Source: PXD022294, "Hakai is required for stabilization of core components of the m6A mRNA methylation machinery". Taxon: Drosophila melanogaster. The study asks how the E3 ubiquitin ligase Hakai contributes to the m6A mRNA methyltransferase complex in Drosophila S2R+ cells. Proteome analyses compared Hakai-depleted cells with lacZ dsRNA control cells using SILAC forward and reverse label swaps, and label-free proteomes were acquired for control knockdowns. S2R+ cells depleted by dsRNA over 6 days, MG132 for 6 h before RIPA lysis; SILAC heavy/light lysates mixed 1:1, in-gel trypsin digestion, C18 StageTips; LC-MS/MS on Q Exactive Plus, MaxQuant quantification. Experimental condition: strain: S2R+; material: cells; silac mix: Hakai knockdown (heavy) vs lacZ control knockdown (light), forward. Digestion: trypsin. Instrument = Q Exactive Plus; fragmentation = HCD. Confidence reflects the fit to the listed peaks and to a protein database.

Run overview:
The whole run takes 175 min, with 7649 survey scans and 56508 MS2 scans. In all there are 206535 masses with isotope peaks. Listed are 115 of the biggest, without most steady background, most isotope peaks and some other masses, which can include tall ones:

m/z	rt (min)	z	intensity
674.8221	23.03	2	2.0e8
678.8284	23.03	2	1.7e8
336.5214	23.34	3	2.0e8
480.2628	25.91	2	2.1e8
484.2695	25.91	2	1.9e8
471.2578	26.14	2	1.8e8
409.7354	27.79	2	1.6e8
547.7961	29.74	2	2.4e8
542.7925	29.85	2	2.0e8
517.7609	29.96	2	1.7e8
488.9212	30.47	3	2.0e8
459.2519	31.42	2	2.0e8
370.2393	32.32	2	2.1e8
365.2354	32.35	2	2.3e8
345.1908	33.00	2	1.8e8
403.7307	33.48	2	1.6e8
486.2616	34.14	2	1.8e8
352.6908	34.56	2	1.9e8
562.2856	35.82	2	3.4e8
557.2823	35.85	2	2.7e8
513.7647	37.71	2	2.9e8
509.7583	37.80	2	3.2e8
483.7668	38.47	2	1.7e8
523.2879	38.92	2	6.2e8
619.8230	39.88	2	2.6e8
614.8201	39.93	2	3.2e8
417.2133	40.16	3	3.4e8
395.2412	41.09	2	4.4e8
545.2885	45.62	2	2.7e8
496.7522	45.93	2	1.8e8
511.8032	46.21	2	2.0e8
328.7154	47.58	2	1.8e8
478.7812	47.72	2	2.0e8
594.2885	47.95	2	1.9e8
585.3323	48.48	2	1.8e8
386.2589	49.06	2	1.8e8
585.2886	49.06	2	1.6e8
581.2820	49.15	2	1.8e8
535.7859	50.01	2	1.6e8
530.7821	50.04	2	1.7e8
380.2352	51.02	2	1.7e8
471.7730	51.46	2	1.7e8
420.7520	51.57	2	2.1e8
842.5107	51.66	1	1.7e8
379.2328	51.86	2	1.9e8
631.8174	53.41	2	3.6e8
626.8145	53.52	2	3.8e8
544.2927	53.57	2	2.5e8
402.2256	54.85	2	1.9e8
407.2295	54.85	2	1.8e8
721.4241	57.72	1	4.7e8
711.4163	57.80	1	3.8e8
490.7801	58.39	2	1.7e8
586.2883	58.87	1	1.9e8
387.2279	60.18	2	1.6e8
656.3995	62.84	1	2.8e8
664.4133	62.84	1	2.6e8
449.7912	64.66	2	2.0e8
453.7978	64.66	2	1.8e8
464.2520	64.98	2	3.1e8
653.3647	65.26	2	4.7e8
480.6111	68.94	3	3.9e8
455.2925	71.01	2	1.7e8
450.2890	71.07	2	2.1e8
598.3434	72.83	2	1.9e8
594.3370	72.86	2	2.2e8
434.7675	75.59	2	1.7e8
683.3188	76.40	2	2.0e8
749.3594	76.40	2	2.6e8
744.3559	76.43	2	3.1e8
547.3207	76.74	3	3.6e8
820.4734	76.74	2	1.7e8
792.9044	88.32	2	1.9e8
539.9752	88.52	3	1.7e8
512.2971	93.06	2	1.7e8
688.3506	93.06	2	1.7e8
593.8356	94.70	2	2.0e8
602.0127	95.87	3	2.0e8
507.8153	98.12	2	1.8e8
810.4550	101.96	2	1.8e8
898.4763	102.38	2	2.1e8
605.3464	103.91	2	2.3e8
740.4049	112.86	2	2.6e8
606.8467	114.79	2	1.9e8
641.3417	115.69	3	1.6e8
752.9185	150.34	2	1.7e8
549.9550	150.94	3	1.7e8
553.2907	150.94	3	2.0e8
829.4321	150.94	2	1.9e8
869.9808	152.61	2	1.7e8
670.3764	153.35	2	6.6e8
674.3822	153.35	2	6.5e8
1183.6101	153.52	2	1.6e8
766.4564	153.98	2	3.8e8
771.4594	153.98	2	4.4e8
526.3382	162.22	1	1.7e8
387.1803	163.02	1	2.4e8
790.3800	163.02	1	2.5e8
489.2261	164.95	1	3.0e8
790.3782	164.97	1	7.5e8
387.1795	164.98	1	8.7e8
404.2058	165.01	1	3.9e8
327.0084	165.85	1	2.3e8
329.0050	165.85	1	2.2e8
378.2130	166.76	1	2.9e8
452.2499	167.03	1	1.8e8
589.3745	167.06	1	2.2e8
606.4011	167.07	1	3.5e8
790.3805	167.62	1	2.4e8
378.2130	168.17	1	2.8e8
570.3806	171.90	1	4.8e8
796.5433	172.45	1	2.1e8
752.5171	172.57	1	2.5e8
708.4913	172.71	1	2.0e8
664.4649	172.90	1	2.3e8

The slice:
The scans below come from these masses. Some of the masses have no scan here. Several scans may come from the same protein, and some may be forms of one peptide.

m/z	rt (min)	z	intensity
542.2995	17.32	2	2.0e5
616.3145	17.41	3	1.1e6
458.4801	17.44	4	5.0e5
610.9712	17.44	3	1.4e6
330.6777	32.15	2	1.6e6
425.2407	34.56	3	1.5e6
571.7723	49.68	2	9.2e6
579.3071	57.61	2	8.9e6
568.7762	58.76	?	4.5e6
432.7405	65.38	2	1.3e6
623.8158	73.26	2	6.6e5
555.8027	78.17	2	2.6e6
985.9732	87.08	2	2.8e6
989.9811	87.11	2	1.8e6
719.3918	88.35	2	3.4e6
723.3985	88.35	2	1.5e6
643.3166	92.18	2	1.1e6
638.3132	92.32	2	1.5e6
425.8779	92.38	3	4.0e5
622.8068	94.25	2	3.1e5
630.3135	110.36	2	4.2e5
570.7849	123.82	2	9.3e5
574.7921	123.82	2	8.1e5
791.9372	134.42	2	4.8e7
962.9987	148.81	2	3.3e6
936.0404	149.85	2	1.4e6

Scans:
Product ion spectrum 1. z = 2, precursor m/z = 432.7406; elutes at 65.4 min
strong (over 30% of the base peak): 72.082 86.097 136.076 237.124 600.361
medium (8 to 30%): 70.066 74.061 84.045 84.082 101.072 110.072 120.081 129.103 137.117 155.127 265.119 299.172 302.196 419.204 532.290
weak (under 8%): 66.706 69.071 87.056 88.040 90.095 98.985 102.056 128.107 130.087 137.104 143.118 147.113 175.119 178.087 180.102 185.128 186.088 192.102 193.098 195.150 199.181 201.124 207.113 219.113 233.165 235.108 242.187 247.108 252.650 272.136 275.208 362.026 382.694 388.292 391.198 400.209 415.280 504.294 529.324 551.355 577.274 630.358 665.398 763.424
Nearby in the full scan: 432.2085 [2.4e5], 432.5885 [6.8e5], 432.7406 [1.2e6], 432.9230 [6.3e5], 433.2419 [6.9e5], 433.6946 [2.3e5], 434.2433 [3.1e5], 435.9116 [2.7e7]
Top candidate: TYANLFK[Label:13C(6)15N(2)]
How sure: 99%
Protein: Rasputin (rin, Q9NH72)
Peak identities: 74.061 = a1; 86.097 = Imm-L/I; 87.056 = Imm-N; 120.081 = Imm-F; 136.076 = Imm-Y; 137.117 = y1-H2O; 155.127 = y1; 186.088 = internal AN; 207.113 = internal YA-CO; 235.108 = internal YA; 237.124 = a2; 247.108 = b2-H2O; 265.119 = b2; 299.172 = internal ANL; 302.196 = y2; 415.280 = y3; 529.324 = y4; 600.361 = y5; 763.424 = y6

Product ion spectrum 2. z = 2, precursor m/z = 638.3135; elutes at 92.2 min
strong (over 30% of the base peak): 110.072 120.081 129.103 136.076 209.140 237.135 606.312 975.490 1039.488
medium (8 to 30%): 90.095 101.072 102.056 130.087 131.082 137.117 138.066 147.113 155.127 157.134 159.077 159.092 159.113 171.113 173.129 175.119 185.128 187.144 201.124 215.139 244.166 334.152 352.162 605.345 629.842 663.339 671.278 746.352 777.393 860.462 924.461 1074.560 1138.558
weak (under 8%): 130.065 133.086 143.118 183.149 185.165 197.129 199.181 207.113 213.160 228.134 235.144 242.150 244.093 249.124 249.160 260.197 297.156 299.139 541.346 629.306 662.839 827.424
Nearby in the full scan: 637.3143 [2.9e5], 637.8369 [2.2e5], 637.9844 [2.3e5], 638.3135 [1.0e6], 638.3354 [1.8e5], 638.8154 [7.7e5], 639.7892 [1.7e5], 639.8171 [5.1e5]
Top candidate: HVDFGDILGM[Oxidation]R
How sure: 99%
Protein: Ubiquitin carboxyl-terminal hydrolase 39 (Usp39, Q9VWP1)
Peak identities: 110.072 = Imm-H; 120.081 = Imm-F; 143.118 = internal LG-CO; 171.113 = internal LG; 175.119 = y1; 209.140 = a2; 237.135 = b2; 334.152 = b3-H2O; 352.162 = b3; 541.346 = y5-CH4SO; 605.345 = y5; 606.312 = precursor-CH4SO++; 629.306 = precursor-H2O++; 671.278 = b6; 777.393 = y7; 860.462 = y8-CH4SO; 924.461 = y8; 975.490 = y9-CH4SO; 1039.488 = y9; 1074.560 = y10-CH4SO; 1138.558 = y10

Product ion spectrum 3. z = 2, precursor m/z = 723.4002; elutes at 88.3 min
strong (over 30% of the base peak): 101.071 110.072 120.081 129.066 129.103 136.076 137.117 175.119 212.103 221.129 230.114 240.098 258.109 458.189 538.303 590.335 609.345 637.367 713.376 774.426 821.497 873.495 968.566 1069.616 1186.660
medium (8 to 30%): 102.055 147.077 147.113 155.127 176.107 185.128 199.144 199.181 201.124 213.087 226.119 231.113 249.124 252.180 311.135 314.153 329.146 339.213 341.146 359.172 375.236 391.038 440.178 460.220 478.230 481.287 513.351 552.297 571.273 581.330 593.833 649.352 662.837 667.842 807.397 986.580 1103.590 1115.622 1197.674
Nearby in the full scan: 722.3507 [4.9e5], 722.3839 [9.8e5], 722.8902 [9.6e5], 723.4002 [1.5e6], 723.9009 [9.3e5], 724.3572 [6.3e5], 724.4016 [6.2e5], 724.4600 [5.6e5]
Top candidate: FTQTFVLAAQSPK[Label:13C(6)15N(2)]
How sure: 99%
Protein: Rasputin (rin, Q9NH72)
Peak identities: 101.071 = Imm-Q; 120.081 = Imm-F; 137.117 = y1-H2O; 155.127 = y1; 221.129 = a2; 231.113 = b2-H2O; 249.124 = b2; 252.180 = y2; 339.213 = y3; 359.172 = b3-H2O; 460.220 = b4-H2O; 478.230 = b4; 538.303 = y5; 590.335 = y11-H2O++; 609.345 = y6; 821.497 = y8; 968.566 = y9; 1069.616 = y10; 1197.674 = y11

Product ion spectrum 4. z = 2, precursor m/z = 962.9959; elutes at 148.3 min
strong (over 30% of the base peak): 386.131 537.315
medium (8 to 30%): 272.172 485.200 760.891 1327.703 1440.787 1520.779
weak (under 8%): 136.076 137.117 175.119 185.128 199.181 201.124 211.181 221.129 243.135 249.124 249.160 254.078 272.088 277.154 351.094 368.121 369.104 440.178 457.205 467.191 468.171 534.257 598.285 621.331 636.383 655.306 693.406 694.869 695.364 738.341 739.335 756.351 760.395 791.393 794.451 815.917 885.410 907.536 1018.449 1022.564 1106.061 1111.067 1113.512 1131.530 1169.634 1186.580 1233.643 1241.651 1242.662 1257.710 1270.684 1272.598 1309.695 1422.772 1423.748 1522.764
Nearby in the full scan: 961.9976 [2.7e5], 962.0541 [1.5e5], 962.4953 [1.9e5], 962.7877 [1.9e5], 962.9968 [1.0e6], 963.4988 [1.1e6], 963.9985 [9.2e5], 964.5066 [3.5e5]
Top candidate: no reliable match

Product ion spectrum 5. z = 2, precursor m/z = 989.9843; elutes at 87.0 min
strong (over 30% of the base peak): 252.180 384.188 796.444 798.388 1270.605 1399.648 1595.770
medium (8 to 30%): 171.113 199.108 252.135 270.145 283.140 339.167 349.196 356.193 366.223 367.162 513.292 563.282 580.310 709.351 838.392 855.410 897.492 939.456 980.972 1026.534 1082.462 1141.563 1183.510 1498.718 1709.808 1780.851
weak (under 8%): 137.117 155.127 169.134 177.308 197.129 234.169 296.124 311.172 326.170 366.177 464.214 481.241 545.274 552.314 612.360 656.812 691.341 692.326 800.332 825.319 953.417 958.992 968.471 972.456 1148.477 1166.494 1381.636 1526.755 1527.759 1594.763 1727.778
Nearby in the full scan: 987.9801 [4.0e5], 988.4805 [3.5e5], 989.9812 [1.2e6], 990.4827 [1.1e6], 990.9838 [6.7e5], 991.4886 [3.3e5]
Top candidate: TPANPVEEDETPSVFNPK[Label:13C(6)15N(2)]
How sure: 99%
Protein: Ubiquitin carboxyl-terminal hydrolase 39 (Usp39, Q9VWP1)
Peak identities: 137.117 = y1-H2O; 155.127 = y1; 169.134 = internal PV-CO; 171.113 = a2; 197.129 = internal PV; 199.108 = b2; 234.169 = y2-H2O; 252.135 = b3-H2O; 252.180 = y2; 270.145 = b3; 283.140 = internal PAN; 311.172 = internal NPV; 326.170 = internal PVE; 349.196 = y3-NH3; 356.193 = a4; 366.177 = b4-H2O; 366.223 = y3; 367.162 = b4-NH3; 384.188 = b4; 464.214 = b5-NH3; 481.241 = b5; 513.292 = y4; 545.274 = internal PSVFN; 552.314 = a6; 563.282 = b6-NH3; 580.310 = b6; 612.360 = y5; 691.341 = b7-H2O; 692.326 = b7-NH3; 709.351 = b7; 796.444 = y7; 798.388 = y14++; 838.392 = b8; 855.410 = y15++; 897.492 = y8; 939.456 = y17++; 953.417 = b9; 980.972 = precursor-H2O++; 1026.534 = y9; 1082.462 = b10; 1141.563 = y10; 1166.494 = b11-NH3; 1183.510 = b11; 1270.605 = y11; 1381.636 = y12-H2O; 1399.648 = y12; 1498.718 = y13; 1595.770 = y14; 1709.808 = y15; 1727.778 = b16; 1780.851 = y16

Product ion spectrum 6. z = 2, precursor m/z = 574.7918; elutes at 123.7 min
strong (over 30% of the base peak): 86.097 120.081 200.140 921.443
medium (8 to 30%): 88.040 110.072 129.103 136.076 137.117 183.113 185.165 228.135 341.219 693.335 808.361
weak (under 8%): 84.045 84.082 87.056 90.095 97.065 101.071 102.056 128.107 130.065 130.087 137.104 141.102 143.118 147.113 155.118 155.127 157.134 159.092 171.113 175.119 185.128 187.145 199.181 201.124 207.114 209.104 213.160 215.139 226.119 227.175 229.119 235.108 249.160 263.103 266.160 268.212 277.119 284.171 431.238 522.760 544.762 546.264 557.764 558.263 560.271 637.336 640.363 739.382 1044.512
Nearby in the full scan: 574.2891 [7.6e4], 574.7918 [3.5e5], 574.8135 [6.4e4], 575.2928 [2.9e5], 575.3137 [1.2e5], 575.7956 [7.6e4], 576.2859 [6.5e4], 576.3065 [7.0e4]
Top candidate: NLLDFDFEK[Label:13C(6)15N(2)]
How sure: 99%
Protein: Ubiquitin carboxyl-terminal hydrolase 39 (Usp39, Q9VWP1)
Peak identities: 84.045 = Imm-E-H2O; 86.097 = Imm-L/I; 87.056 = a1; 88.040 = Imm-D; 102.056 = Imm-E; 120.081 = Imm-F; 137.117 = y1-H2O; 155.127 = y1; 199.181 = internal LL-CO; 200.140 = a2; 201.124 = internal LD-CO; 227.175 = internal LL; 228.135 = b2; 229.119 = internal LD; 235.108 = internal DF-CO; 263.103 = internal DF; 266.160 = y2-H2O; 277.119 = internal FE; 284.171 = y2; 341.219 = b3; 431.238 = y3; 546.264 = y4; 693.335 = y5; 808.361 = y6; 921.443 = y7

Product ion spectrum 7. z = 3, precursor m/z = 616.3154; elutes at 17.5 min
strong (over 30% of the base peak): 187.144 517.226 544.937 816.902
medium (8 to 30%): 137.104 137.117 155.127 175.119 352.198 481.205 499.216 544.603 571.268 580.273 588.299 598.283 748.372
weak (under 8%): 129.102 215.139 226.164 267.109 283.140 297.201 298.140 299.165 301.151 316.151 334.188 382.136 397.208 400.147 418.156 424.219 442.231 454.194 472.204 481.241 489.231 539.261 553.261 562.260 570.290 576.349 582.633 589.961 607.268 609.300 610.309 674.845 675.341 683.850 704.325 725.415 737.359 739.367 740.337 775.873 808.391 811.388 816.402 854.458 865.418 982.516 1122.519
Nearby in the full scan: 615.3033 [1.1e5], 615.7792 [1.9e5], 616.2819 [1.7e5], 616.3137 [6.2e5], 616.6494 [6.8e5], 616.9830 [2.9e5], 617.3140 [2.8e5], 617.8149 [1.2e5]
Top candidate: TIHEQQQQEK[Label:13C(6)15N(2)]YEAAK[Label:13C(6)15N(2)]
How sure: 99%
Protein: Rasputin (rin, Q9NH72)
Peak identities: 137.117 = y1-H2O; 155.127 = y1; 187.144 = a2; 215.139 = b2; 226.164 = y2; 297.201 = y3; 334.188 = b3-H2O; 352.198 = b3; 481.241 = b4; 544.937 = y13+++; 582.633 = y14+++; 609.300 = b5; 610.309 = precursor-H2O+++; 674.845 = y11-H2O++; 675.341 = y11-NH3++; 683.850 = y11++; 725.415 = y6; 737.359 = b6; 739.367 = y12-H2O++; 748.372 = y12++; 775.873 = b12++; 808.391 = y13-NH3++; 811.388 = b13++; 816.902 = y13++; 854.458 = y7; 865.418 = b7; 982.516 = y8; 1122.519 = b9

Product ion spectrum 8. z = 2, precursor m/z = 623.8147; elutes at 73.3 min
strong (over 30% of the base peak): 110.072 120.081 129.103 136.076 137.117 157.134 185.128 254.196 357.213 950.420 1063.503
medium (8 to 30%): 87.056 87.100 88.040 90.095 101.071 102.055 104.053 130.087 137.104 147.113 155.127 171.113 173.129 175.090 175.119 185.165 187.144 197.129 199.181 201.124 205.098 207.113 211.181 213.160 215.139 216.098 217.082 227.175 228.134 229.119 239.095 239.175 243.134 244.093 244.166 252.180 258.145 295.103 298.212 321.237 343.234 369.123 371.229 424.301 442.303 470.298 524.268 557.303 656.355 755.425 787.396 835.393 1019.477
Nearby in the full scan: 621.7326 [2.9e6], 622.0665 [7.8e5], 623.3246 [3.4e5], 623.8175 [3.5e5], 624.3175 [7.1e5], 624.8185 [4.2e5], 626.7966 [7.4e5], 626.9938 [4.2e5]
Top candidate: FGTDAVSGLM[Oxidation]PK[Label:13C(6)15N(2)]
How sure: 55%
Protein: RILP-like protein homolog (Rilpl, O76878), if the peptide is right
Peak identities: 88.040 = Imm-D; 104.053 = Imm-M; 120.081 = Imm-F; 137.117 = y1-H2O; 155.127 = y1; 205.098 = b2; 252.180 = y2; 656.355 = y6; 755.425 = y7

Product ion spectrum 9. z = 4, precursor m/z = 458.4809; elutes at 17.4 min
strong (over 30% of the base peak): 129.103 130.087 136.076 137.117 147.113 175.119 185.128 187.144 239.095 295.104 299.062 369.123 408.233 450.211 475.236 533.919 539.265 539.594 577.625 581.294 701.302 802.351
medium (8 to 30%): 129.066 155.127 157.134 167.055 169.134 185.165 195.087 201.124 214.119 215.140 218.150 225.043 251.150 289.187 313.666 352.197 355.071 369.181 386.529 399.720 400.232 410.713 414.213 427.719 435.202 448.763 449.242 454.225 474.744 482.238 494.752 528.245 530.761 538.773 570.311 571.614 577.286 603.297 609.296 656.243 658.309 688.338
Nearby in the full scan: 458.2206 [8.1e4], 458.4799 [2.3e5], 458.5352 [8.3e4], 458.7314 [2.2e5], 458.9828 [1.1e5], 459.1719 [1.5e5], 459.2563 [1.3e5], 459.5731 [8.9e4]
Compared with scan 7, this peptide measures about 16.03 Da lighter. Recurring here: scan 7's b2, b3 and b5. Shifted by that mass, divided by the ion's charge: that scan's y13+++ to 539.594, y14+++ to 577.286.
Top candidate: TIHEQQQQEKYEAAK
How sure: 99%
Protein: Rasputin (rin, Q9NH72)
Peak identities: 129.103 = y1-H2O; 130.087 = y1-NH3; 136.076 = Imm-Y; 147.113 = y1; 187.144 = a2; 201.124 = y2-NH3; 215.140 = b2; 218.150 = y2; 289.187 = y3; 352.197 = b3; 369.181 = b6++; 410.713 = y7-H2O++; 454.225 = precursor-NH3++++; 474.744 = y8-H2O++; 475.236 = y8-NH3++; 538.773 = y9-H2O++; 539.265 = y9-NH3++; 539.594 = y13+++; 577.286 = y14+++; 577.625 = y14+++ 13C; 581.294 = y5; 603.297 = y10-NH3++; 609.296 = b5

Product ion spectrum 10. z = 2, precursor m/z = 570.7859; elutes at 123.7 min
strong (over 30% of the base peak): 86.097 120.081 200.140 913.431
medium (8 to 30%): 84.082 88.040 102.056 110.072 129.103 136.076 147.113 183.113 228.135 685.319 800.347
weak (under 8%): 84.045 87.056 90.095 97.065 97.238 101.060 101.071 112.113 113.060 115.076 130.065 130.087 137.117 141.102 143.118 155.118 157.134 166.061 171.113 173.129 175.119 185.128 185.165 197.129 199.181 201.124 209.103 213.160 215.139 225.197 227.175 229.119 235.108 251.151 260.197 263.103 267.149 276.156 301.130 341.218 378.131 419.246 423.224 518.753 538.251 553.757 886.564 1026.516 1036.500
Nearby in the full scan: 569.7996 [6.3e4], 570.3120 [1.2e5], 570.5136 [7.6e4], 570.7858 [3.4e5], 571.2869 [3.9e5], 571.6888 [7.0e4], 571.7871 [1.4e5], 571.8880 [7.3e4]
Against scan 6, this peptide measures about 8.01 Da lighter. Recurring here: that scan's b2 and b3. Shifted by that mass: scan 6's y1 to 147.113, y2 to 276.156, y3 to 423.224, y4 to 538.251, y5 to 685.319.
Top candidate: NLLDFDFEK
How sure: 99%
Protein: Ubiquitin carboxyl-terminal hydrolase 39 (Usp39, Q9VWP1)
Peak identities: 84.045 = Imm-E-H2O; 84.082 = Imm-K-NH3; 86.097 = Imm-L/I; 87.056 = a1; 88.040 = Imm-D; 102.056 = Imm-E; 120.081 = Imm-F; 129.103 = y1-H2O; 130.087 = y1-NH3; 147.113 = y1; 199.181 = internal LL-CO; 200.140 = a2; 201.124 = internal LD-CO; 227.175 = internal LL; 228.135 = b2; 229.119 = internal LD; 235.108 = internal DF-CO; 263.103 = internal DF; 276.156 = y2; 341.218 = b3; 378.131 = internal DFD; 423.224 = y3; 538.251 = y4; 685.319 = y5; 800.347 = y6; 913.431 = y7; 1026.516 = y8

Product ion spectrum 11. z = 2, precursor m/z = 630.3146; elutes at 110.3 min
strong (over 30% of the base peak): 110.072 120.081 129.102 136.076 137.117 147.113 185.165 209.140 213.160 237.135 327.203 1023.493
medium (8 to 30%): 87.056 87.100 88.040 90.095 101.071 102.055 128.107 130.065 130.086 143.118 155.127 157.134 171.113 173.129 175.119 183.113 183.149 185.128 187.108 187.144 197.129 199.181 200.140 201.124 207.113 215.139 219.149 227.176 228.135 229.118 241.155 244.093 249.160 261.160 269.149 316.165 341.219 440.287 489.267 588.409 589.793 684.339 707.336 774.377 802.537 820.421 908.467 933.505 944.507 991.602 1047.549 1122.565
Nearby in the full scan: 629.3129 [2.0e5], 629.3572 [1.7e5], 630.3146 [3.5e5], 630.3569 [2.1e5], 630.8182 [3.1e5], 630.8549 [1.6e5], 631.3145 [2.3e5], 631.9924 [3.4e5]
Against scan 2, this peptide measures about 16.00 Da lighter. Shared peaks include scan 2's b2 and y1. Shifted by that mass: that scan's y8 to 908.467, y9 to 1023.493, y10 to 1122.565.
Top candidate: HVDFGDILGMR
How sure: 90%
Protein: Ubiquitin carboxyl-terminal hydrolase 39 (Usp39, Q9VWP1)
Peak identities: 88.040 = Imm-D; 110.072 = Imm-H; 120.081 = Imm-F; 175.119 = y1; 209.140 = a2; 237.135 = b2; 908.467 = y8; 1023.493 = y9; 1122.565 = y10

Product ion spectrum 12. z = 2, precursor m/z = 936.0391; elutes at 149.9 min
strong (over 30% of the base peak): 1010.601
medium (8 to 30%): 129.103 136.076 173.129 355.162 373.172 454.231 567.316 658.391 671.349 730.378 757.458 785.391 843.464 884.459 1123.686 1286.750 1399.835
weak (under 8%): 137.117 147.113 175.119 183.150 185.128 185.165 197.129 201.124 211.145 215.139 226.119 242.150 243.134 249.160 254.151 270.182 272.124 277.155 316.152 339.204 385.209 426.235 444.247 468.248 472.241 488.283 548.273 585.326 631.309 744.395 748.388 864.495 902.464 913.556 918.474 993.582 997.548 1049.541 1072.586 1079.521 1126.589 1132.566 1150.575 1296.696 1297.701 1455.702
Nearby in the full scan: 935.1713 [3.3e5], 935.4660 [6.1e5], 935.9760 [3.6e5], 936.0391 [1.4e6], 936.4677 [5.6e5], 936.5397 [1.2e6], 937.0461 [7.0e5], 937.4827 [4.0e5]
Top candidate: TVDGVLYLPGVVGLNNIK
How sure: 99%
Protein: Ubiquitin carboxyl-terminal hydrolase 39 (Usp39, Q9VWP1)
Peak identities: 129.103 = y1-H2O; 136.076 = Imm-Y; 147.113 = y1; 173.129 = a2; 183.150 = internal LP-CO; 201.124 = b2; 211.145 = internal LP; 249.160 = internal LY-CO; 254.151 = internal PGV; 270.182 = internal GVL; 272.124 = internal VDG; 277.155 = internal LY; 316.152 = b3; 355.162 = b4-H2O; 373.172 = b4; 385.209 = internal DGVL; 444.247 = a5; 454.231 = b5-H2O; 472.241 = b5; 488.283 = y4; 567.316 = b6-H2O; 585.326 = b6; 658.391 = y6; 730.378 = b7-H2O; 748.388 = b7; 757.458 = y7; 843.464 = b8-H2O; 913.556 = y9; 993.582 = y10-NH3; 1010.601 = y10; 1123.686 = y11; 1286.750 = y12; 1399.835 = y13

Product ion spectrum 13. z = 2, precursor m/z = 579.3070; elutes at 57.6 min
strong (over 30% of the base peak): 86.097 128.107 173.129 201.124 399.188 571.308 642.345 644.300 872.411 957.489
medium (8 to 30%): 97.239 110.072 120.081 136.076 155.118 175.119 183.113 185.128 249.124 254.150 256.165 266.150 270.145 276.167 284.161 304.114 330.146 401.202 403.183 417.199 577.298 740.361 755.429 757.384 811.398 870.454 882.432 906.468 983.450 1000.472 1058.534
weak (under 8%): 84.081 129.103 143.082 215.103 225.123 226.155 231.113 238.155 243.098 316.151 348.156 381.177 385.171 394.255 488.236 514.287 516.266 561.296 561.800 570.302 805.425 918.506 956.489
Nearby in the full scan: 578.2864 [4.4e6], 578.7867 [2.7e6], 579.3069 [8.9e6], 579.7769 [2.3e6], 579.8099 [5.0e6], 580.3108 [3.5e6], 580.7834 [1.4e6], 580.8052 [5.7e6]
Top candidate: unknown

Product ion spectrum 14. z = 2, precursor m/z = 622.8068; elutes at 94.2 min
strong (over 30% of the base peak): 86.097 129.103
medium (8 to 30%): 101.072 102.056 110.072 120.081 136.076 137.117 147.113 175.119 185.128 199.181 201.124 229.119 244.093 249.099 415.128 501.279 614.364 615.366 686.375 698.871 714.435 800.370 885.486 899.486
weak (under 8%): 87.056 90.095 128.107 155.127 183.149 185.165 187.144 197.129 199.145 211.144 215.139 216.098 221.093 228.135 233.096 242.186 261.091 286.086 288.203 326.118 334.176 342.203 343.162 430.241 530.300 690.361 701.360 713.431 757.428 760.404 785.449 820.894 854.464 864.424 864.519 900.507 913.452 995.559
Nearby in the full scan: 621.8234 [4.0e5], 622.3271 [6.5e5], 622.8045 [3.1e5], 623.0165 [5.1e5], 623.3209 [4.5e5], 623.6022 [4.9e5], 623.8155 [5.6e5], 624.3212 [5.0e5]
Top candidate: unassigned

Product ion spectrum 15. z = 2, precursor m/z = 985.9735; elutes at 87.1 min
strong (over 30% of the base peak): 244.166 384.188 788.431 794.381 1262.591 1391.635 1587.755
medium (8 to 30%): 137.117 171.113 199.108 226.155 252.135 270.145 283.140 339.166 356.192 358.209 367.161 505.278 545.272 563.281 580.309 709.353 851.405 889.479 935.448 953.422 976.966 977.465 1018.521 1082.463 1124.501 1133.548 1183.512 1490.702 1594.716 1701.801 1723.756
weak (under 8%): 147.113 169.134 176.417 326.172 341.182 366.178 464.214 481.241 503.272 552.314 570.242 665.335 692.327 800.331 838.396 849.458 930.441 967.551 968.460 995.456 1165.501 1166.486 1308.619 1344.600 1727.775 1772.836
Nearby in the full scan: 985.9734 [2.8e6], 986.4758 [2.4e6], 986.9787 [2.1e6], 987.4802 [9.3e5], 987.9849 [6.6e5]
Against scan 5, the neutral mass is about 8.02 Da lighter. Shared peaks include scan 5's b5, b6, b7, b8, b9, b10, b11 and b16. Shifted by that mass: that scan's y2 to 244.166, y3 to 358.209, y4 to 505.278, y7 to 788.431, y8 to 889.479.
Top candidate: TPANPVEEDETPSVFNPK
How sure: 99%
Protein: Ubiquitin carboxyl-terminal hydrolase 39 (Usp39, Q9VWP1)
Peak identities: 147.113 = y1; 171.113 = a2; 199.108 = b2; 226.155 = y2-H2O; 244.166 = y2; 252.135 = b3-H2O; 270.145 = b3; 283.140 = internal PAN; 326.172 = internal PVE; 341.182 = y3-NH3; 356.192 = a4; 358.209 = y3; 366.178 = b4-H2O; 367.161 = b4-NH3; 384.188 = b4; 464.214 = b5-NH3; 481.241 = b5; 505.278 = y4; 545.272 = internal PSVFN; 552.314 = a6; 563.281 = b6-NH3; 570.242 = internal PVEED; 580.309 = b6; 692.327 = b7-NH3; 709.353 = b7; 788.431 = y7; 794.381 = y14++; 838.396 = b8; 851.405 = y15++; 889.479 = y8; 935.448 = y17++; 953.422 = b9; 976.966 = precursor-H2O++; 977.465 = precursor-NH3++; 1018.521 = y9; 1082.463 = b10; 1133.548 = y10; 1165.501 = b11-H2O; 1166.486 = b11-NH3; 1183.512 = b11; 1262.591 = y11; 1391.635 = y12; 1490.702 = y13; 1587.755 = y14; 1701.801 = y15; 1727.775 = b16; 1772.836 = y16

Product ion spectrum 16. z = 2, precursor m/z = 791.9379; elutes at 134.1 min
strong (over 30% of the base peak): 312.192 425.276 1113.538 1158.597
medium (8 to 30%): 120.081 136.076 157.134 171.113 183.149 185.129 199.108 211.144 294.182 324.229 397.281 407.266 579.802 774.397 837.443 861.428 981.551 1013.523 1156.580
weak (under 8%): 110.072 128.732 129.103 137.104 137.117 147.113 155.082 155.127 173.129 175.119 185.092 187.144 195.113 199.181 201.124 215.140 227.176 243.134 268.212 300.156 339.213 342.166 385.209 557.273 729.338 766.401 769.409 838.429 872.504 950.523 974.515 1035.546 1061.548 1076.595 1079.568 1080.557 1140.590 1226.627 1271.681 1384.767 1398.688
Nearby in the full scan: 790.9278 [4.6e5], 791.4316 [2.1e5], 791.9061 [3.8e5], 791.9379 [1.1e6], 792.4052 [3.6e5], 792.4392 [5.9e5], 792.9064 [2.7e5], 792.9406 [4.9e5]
Top candidate: unassigned

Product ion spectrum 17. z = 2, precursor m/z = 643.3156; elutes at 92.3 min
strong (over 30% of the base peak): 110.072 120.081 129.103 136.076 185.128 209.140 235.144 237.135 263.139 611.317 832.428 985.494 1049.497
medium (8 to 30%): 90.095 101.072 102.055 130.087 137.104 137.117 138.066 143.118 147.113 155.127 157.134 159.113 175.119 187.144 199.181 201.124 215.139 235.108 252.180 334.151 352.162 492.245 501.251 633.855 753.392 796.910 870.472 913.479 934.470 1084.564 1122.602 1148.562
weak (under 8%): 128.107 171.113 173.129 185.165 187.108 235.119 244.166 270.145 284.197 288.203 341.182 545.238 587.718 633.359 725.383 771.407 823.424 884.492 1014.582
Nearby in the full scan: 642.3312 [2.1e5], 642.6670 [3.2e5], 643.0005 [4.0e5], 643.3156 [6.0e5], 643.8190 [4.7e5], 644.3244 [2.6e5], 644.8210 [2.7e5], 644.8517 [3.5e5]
Top candidate: HVDFGDILGM[Oxidation]R[Label:13C(6)15N(4)]
How sure: 45%
Protein: Ubiquitin carboxyl-terminal hydrolase 39 (Usp39, Q9VWP1), if the peptide is right
Peak identities: 110.072 = Imm-H; 120.081 = Imm-F; 185.128 = y1; 209.140 = a2; 237.135 = b2; 284.197 = internal ILG; 334.151 = b3-H2O; 352.162 = b3; 611.317 = precursor-CH4SO++; 870.472 = y8-CH4SO; 934.470 = y8; 985.494 = y9-CH4SO; 1049.497 = y9; 1084.564 = y10-CH4SO; 1148.562 = y10

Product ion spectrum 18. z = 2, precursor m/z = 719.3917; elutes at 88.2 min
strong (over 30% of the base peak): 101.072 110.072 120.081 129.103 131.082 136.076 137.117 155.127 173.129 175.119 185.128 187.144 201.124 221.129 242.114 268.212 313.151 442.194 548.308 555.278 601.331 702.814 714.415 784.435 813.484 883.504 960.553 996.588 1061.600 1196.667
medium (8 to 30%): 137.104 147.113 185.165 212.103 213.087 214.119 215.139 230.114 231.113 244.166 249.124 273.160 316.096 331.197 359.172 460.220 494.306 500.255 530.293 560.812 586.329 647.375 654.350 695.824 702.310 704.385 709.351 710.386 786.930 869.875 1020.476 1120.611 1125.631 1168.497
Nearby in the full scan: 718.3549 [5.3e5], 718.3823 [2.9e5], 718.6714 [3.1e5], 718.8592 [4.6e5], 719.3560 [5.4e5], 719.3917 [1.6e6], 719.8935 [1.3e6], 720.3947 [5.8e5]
Compared with scan 3, this peptide measures about 8.02 Da lighter. Shared peaks include that scan's b2. Moved by the same mass: that scan's y1 to 147.113, y2 to 244.166, y3 to 331.197, y5 to 530.293, y6 to 601.331.
Top candidate: FTQTFVLAAQSPK
How sure: 99%
Protein: Rasputin (rin, Q9NH72)
Peak identities: 101.072 = Imm-Q; 120.081 = Imm-F; 129.103 = y1-H2O; 147.113 = y1; 221.129 = a2; 231.113 = b2-H2O; 244.166 = y2; 249.124 = b2; 313.151 = internal QSP; 331.197 = y3; 359.172 = b3-H2O; 460.220 = b4-H2O; 530.293 = y5; 586.329 = y11-H2O++; 601.331 = y6; 710.386 = precursor-H2O++; 714.415 = y7; 813.484 = y8; 960.553 = y9; 1061.600 = y10

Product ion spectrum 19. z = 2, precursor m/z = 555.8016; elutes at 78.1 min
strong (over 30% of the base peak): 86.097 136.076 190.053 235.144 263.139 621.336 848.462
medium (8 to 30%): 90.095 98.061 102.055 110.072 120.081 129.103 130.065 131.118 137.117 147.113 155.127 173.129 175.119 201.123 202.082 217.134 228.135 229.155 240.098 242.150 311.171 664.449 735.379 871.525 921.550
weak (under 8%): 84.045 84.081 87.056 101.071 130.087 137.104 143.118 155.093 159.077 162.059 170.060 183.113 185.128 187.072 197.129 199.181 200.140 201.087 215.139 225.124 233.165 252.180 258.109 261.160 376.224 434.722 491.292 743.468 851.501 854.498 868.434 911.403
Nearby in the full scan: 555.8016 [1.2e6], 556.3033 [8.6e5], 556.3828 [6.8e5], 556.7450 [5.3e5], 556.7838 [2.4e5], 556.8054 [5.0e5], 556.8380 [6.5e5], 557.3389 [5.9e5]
Top candidate: YVLNPTFTR
How sure: 95%
Protein: Ubiquitin carboxyl-terminal hydrolase 39 (Usp39, Q9VWP1)
Peak identities: 86.097 = Imm-L/I; 87.056 = Imm-N; 120.081 = Imm-F; 136.076 = Imm-Y; 175.119 = y1; 200.140 = internal LN-CO; 228.135 = internal LN; 235.144 = a2; 263.139 = b2; 311.171 = y5++; 376.224 = b3; 621.336 = y5; 735.379 = y6; 848.462 = y7

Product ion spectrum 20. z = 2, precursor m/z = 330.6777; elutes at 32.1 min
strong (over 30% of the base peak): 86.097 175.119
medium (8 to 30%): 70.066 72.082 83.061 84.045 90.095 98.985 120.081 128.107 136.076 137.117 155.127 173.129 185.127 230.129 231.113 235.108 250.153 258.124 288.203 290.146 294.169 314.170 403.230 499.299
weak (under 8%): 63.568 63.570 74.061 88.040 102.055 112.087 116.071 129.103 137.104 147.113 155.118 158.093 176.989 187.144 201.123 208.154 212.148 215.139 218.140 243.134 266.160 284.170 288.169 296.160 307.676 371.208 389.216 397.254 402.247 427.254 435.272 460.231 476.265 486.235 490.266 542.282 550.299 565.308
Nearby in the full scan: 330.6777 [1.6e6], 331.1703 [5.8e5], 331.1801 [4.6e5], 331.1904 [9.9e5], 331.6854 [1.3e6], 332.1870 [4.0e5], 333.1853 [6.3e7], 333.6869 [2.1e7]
Top candidate: unassigned

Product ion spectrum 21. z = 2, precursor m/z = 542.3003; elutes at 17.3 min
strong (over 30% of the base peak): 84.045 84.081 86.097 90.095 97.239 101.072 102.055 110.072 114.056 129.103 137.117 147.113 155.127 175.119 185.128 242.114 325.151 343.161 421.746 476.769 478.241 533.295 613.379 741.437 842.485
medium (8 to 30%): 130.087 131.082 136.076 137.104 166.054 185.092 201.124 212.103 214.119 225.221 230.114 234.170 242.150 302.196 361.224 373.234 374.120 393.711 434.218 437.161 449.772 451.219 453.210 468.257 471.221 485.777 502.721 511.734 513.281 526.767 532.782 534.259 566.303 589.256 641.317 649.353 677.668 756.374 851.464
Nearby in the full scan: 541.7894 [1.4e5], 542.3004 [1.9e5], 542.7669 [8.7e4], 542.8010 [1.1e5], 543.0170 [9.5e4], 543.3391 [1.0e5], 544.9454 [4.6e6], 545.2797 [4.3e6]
Top candidate: [Acetyl]-AQTQAPAAKR
How sure: 75%
Protein: Ubiquitin carboxyl-terminal hydrolase 39 (Usp39, Q9VWP1), if the peptide is right
Peak identities: 84.045 = Imm-Q-NH3; 84.081 = Imm-K-NH3; 101.072 = Imm-Q; 114.056 = b1; 175.119 = y1; 214.119 = a2; 242.114 = b2; 325.151 = b3-H2O; 343.161 = b3; 421.746 = y8++; 453.210 = b4-H2O; 471.221 = b4; 476.769 = y9-H2O++; 485.777 = y9++; 533.295 = precursor-H2O++; 613.379 = y6; 741.437 = y7; 842.485 = y8

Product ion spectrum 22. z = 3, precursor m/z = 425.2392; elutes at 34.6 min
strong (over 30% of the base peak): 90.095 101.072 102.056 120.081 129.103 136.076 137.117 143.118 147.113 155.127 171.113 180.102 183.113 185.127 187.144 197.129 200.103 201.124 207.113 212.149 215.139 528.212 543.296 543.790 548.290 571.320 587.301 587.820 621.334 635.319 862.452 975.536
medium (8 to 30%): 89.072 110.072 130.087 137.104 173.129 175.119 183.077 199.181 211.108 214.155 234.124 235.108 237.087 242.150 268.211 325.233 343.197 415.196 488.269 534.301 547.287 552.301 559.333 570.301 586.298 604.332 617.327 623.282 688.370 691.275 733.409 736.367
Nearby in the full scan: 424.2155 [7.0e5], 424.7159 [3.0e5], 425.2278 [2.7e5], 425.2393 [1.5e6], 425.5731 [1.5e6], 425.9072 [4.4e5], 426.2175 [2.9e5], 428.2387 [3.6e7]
Top candidate: VAQLESEKLEK
How sure: 99%
Protein: RILP-like protein homolog (Rilpl, O76878)
Peak identities: 101.072 = Imm-Q; 102.056 = Imm-E; 129.103 = y1-H2O; 130.087 = y1-NH3; 143.118 = a2; 147.113 = y1; 171.113 = b2; 488.269 = y8++; 543.296 = y9-H2O++; 543.790 = y9-NH3++; 552.301 = y9++; 587.820 = y10++; 733.409 = y6; 862.452 = y7; 975.536 = y8

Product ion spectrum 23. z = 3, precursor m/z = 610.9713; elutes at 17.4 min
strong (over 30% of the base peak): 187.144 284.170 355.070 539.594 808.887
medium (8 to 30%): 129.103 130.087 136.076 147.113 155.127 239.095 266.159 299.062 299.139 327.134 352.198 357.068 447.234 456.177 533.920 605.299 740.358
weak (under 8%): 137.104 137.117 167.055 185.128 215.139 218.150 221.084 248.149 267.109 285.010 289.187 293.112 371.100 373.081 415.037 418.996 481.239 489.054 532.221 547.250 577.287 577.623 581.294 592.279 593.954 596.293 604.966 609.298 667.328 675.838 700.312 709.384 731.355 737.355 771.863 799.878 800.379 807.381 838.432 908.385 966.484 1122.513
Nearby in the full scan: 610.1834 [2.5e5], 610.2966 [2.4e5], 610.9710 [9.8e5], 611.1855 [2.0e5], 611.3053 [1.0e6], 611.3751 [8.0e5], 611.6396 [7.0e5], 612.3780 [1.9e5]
The same neutral mass as scan 9, at another charge and at about the same time. Shared peaks include scan 9's b3, b5, y1, y2, y3, y5, y13+++ and y14+++.
Top candidate: TIHEQQQQEKYEAAK
How sure: 99%
Protein: Rasputin (rin, Q9NH72)
Peak identities: 129.103 = y1-H2O; 130.087 = y1-NH3; 136.076 = Imm-Y; 147.113 = y1; 187.144 = a2; 215.139 = b2; 218.150 = y2; 289.187 = y3; 352.198 = b3; 481.239 = b4; 539.594 = y13+++; 577.287 = y14+++; 577.623 = y14+++ 13C; 581.294 = y5; 592.279 = b5-NH3; 604.966 = precursor-H2O+++; 605.299 = precursor-NH3+++; 609.298 = b5; 667.328 = y11-NH3++; 675.838 = y11++; 709.384 = y6; 731.355 = y12-H2O++; 737.355 = b6; 740.358 = y12++; 771.863 = b12++; 799.878 = y13-H2O++; 800.379 = y13-NH3++; 807.381 = b13++; 808.887 = y13++; 838.432 = y7; 966.484 = y8; 1122.513 = b9

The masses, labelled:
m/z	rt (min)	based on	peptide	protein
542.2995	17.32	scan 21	[Acetyl]-AQTQAPAAKR (uncertain)	Usp39, if the peptide is right
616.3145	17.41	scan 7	TIHEQQQQEK[Label:13C(6)15N(2)]YEAAK[Label:13C(6)15N(2)]	rin
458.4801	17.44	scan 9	TIHEQQQQEKYEAAK	rin
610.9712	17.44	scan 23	TIHEQQQQEKYEAAK	rin
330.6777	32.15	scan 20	not assigned	-
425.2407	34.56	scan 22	VAQLESEKLEK	Rilpl
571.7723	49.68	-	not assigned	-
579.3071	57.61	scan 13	not assigned	-
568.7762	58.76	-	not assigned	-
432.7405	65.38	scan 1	TYANLFK[Label:13C(6)15N(2)]	rin
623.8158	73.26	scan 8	FGTDAVSGLM[Oxidation]PK[Label:13C(6)15N(2)] (uncertain)	Rilpl, if the peptide is right
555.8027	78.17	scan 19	YVLNPTFTR	Usp39
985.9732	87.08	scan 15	TPANPVEEDETPSVFNPK	Usp39
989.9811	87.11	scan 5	TPANPVEEDETPSVFNPK[Label:13C(6)15N(2)]	Usp39
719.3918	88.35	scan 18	FTQTFVLAAQSPK	rin
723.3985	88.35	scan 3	FTQTFVLAAQSPK[Label:13C(6)15N(2)]	rin
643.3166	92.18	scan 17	HVDFGDILGM[Oxidation]R[Label:13C(6)15N(4)] (only a guess)	Usp39, if the peptide is right
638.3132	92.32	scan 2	HVDFGDILGM[Oxidation]R	Usp39
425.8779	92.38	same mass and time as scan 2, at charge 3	HVDFGDILGM[Oxidation]R	Usp39
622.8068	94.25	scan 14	not assigned	-
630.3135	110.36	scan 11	HVDFGDILGMR	Usp39
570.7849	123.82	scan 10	NLLDFDFEK	Usp39
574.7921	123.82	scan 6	NLLDFDFEK[Label:13C(6)15N(2)]	Usp39
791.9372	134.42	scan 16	not assigned	-
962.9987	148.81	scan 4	not assigned	-
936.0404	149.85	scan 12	TVDGVLYLPGVVGLNNIK	Usp39

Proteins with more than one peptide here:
- Scans 1, 3, 7, 9, 18 and 23: 3 peptides of Rasputin (rin, Q9NH72). These scans cover residues 106-118, 362-376 and 384-390 of its 690 residues.
- Scans 2, 5, 6, 10, 11, 12, 15 and 19: 5 peptides of Ubiquitin carboxyl-terminal hydrolase 39 (Usp39, Q9VWP1). These scans cover residues 17-34, 47-55, 124-132, 148-165 and 411-421 of its 494 residues. Scans 17 and 21 may belong here too.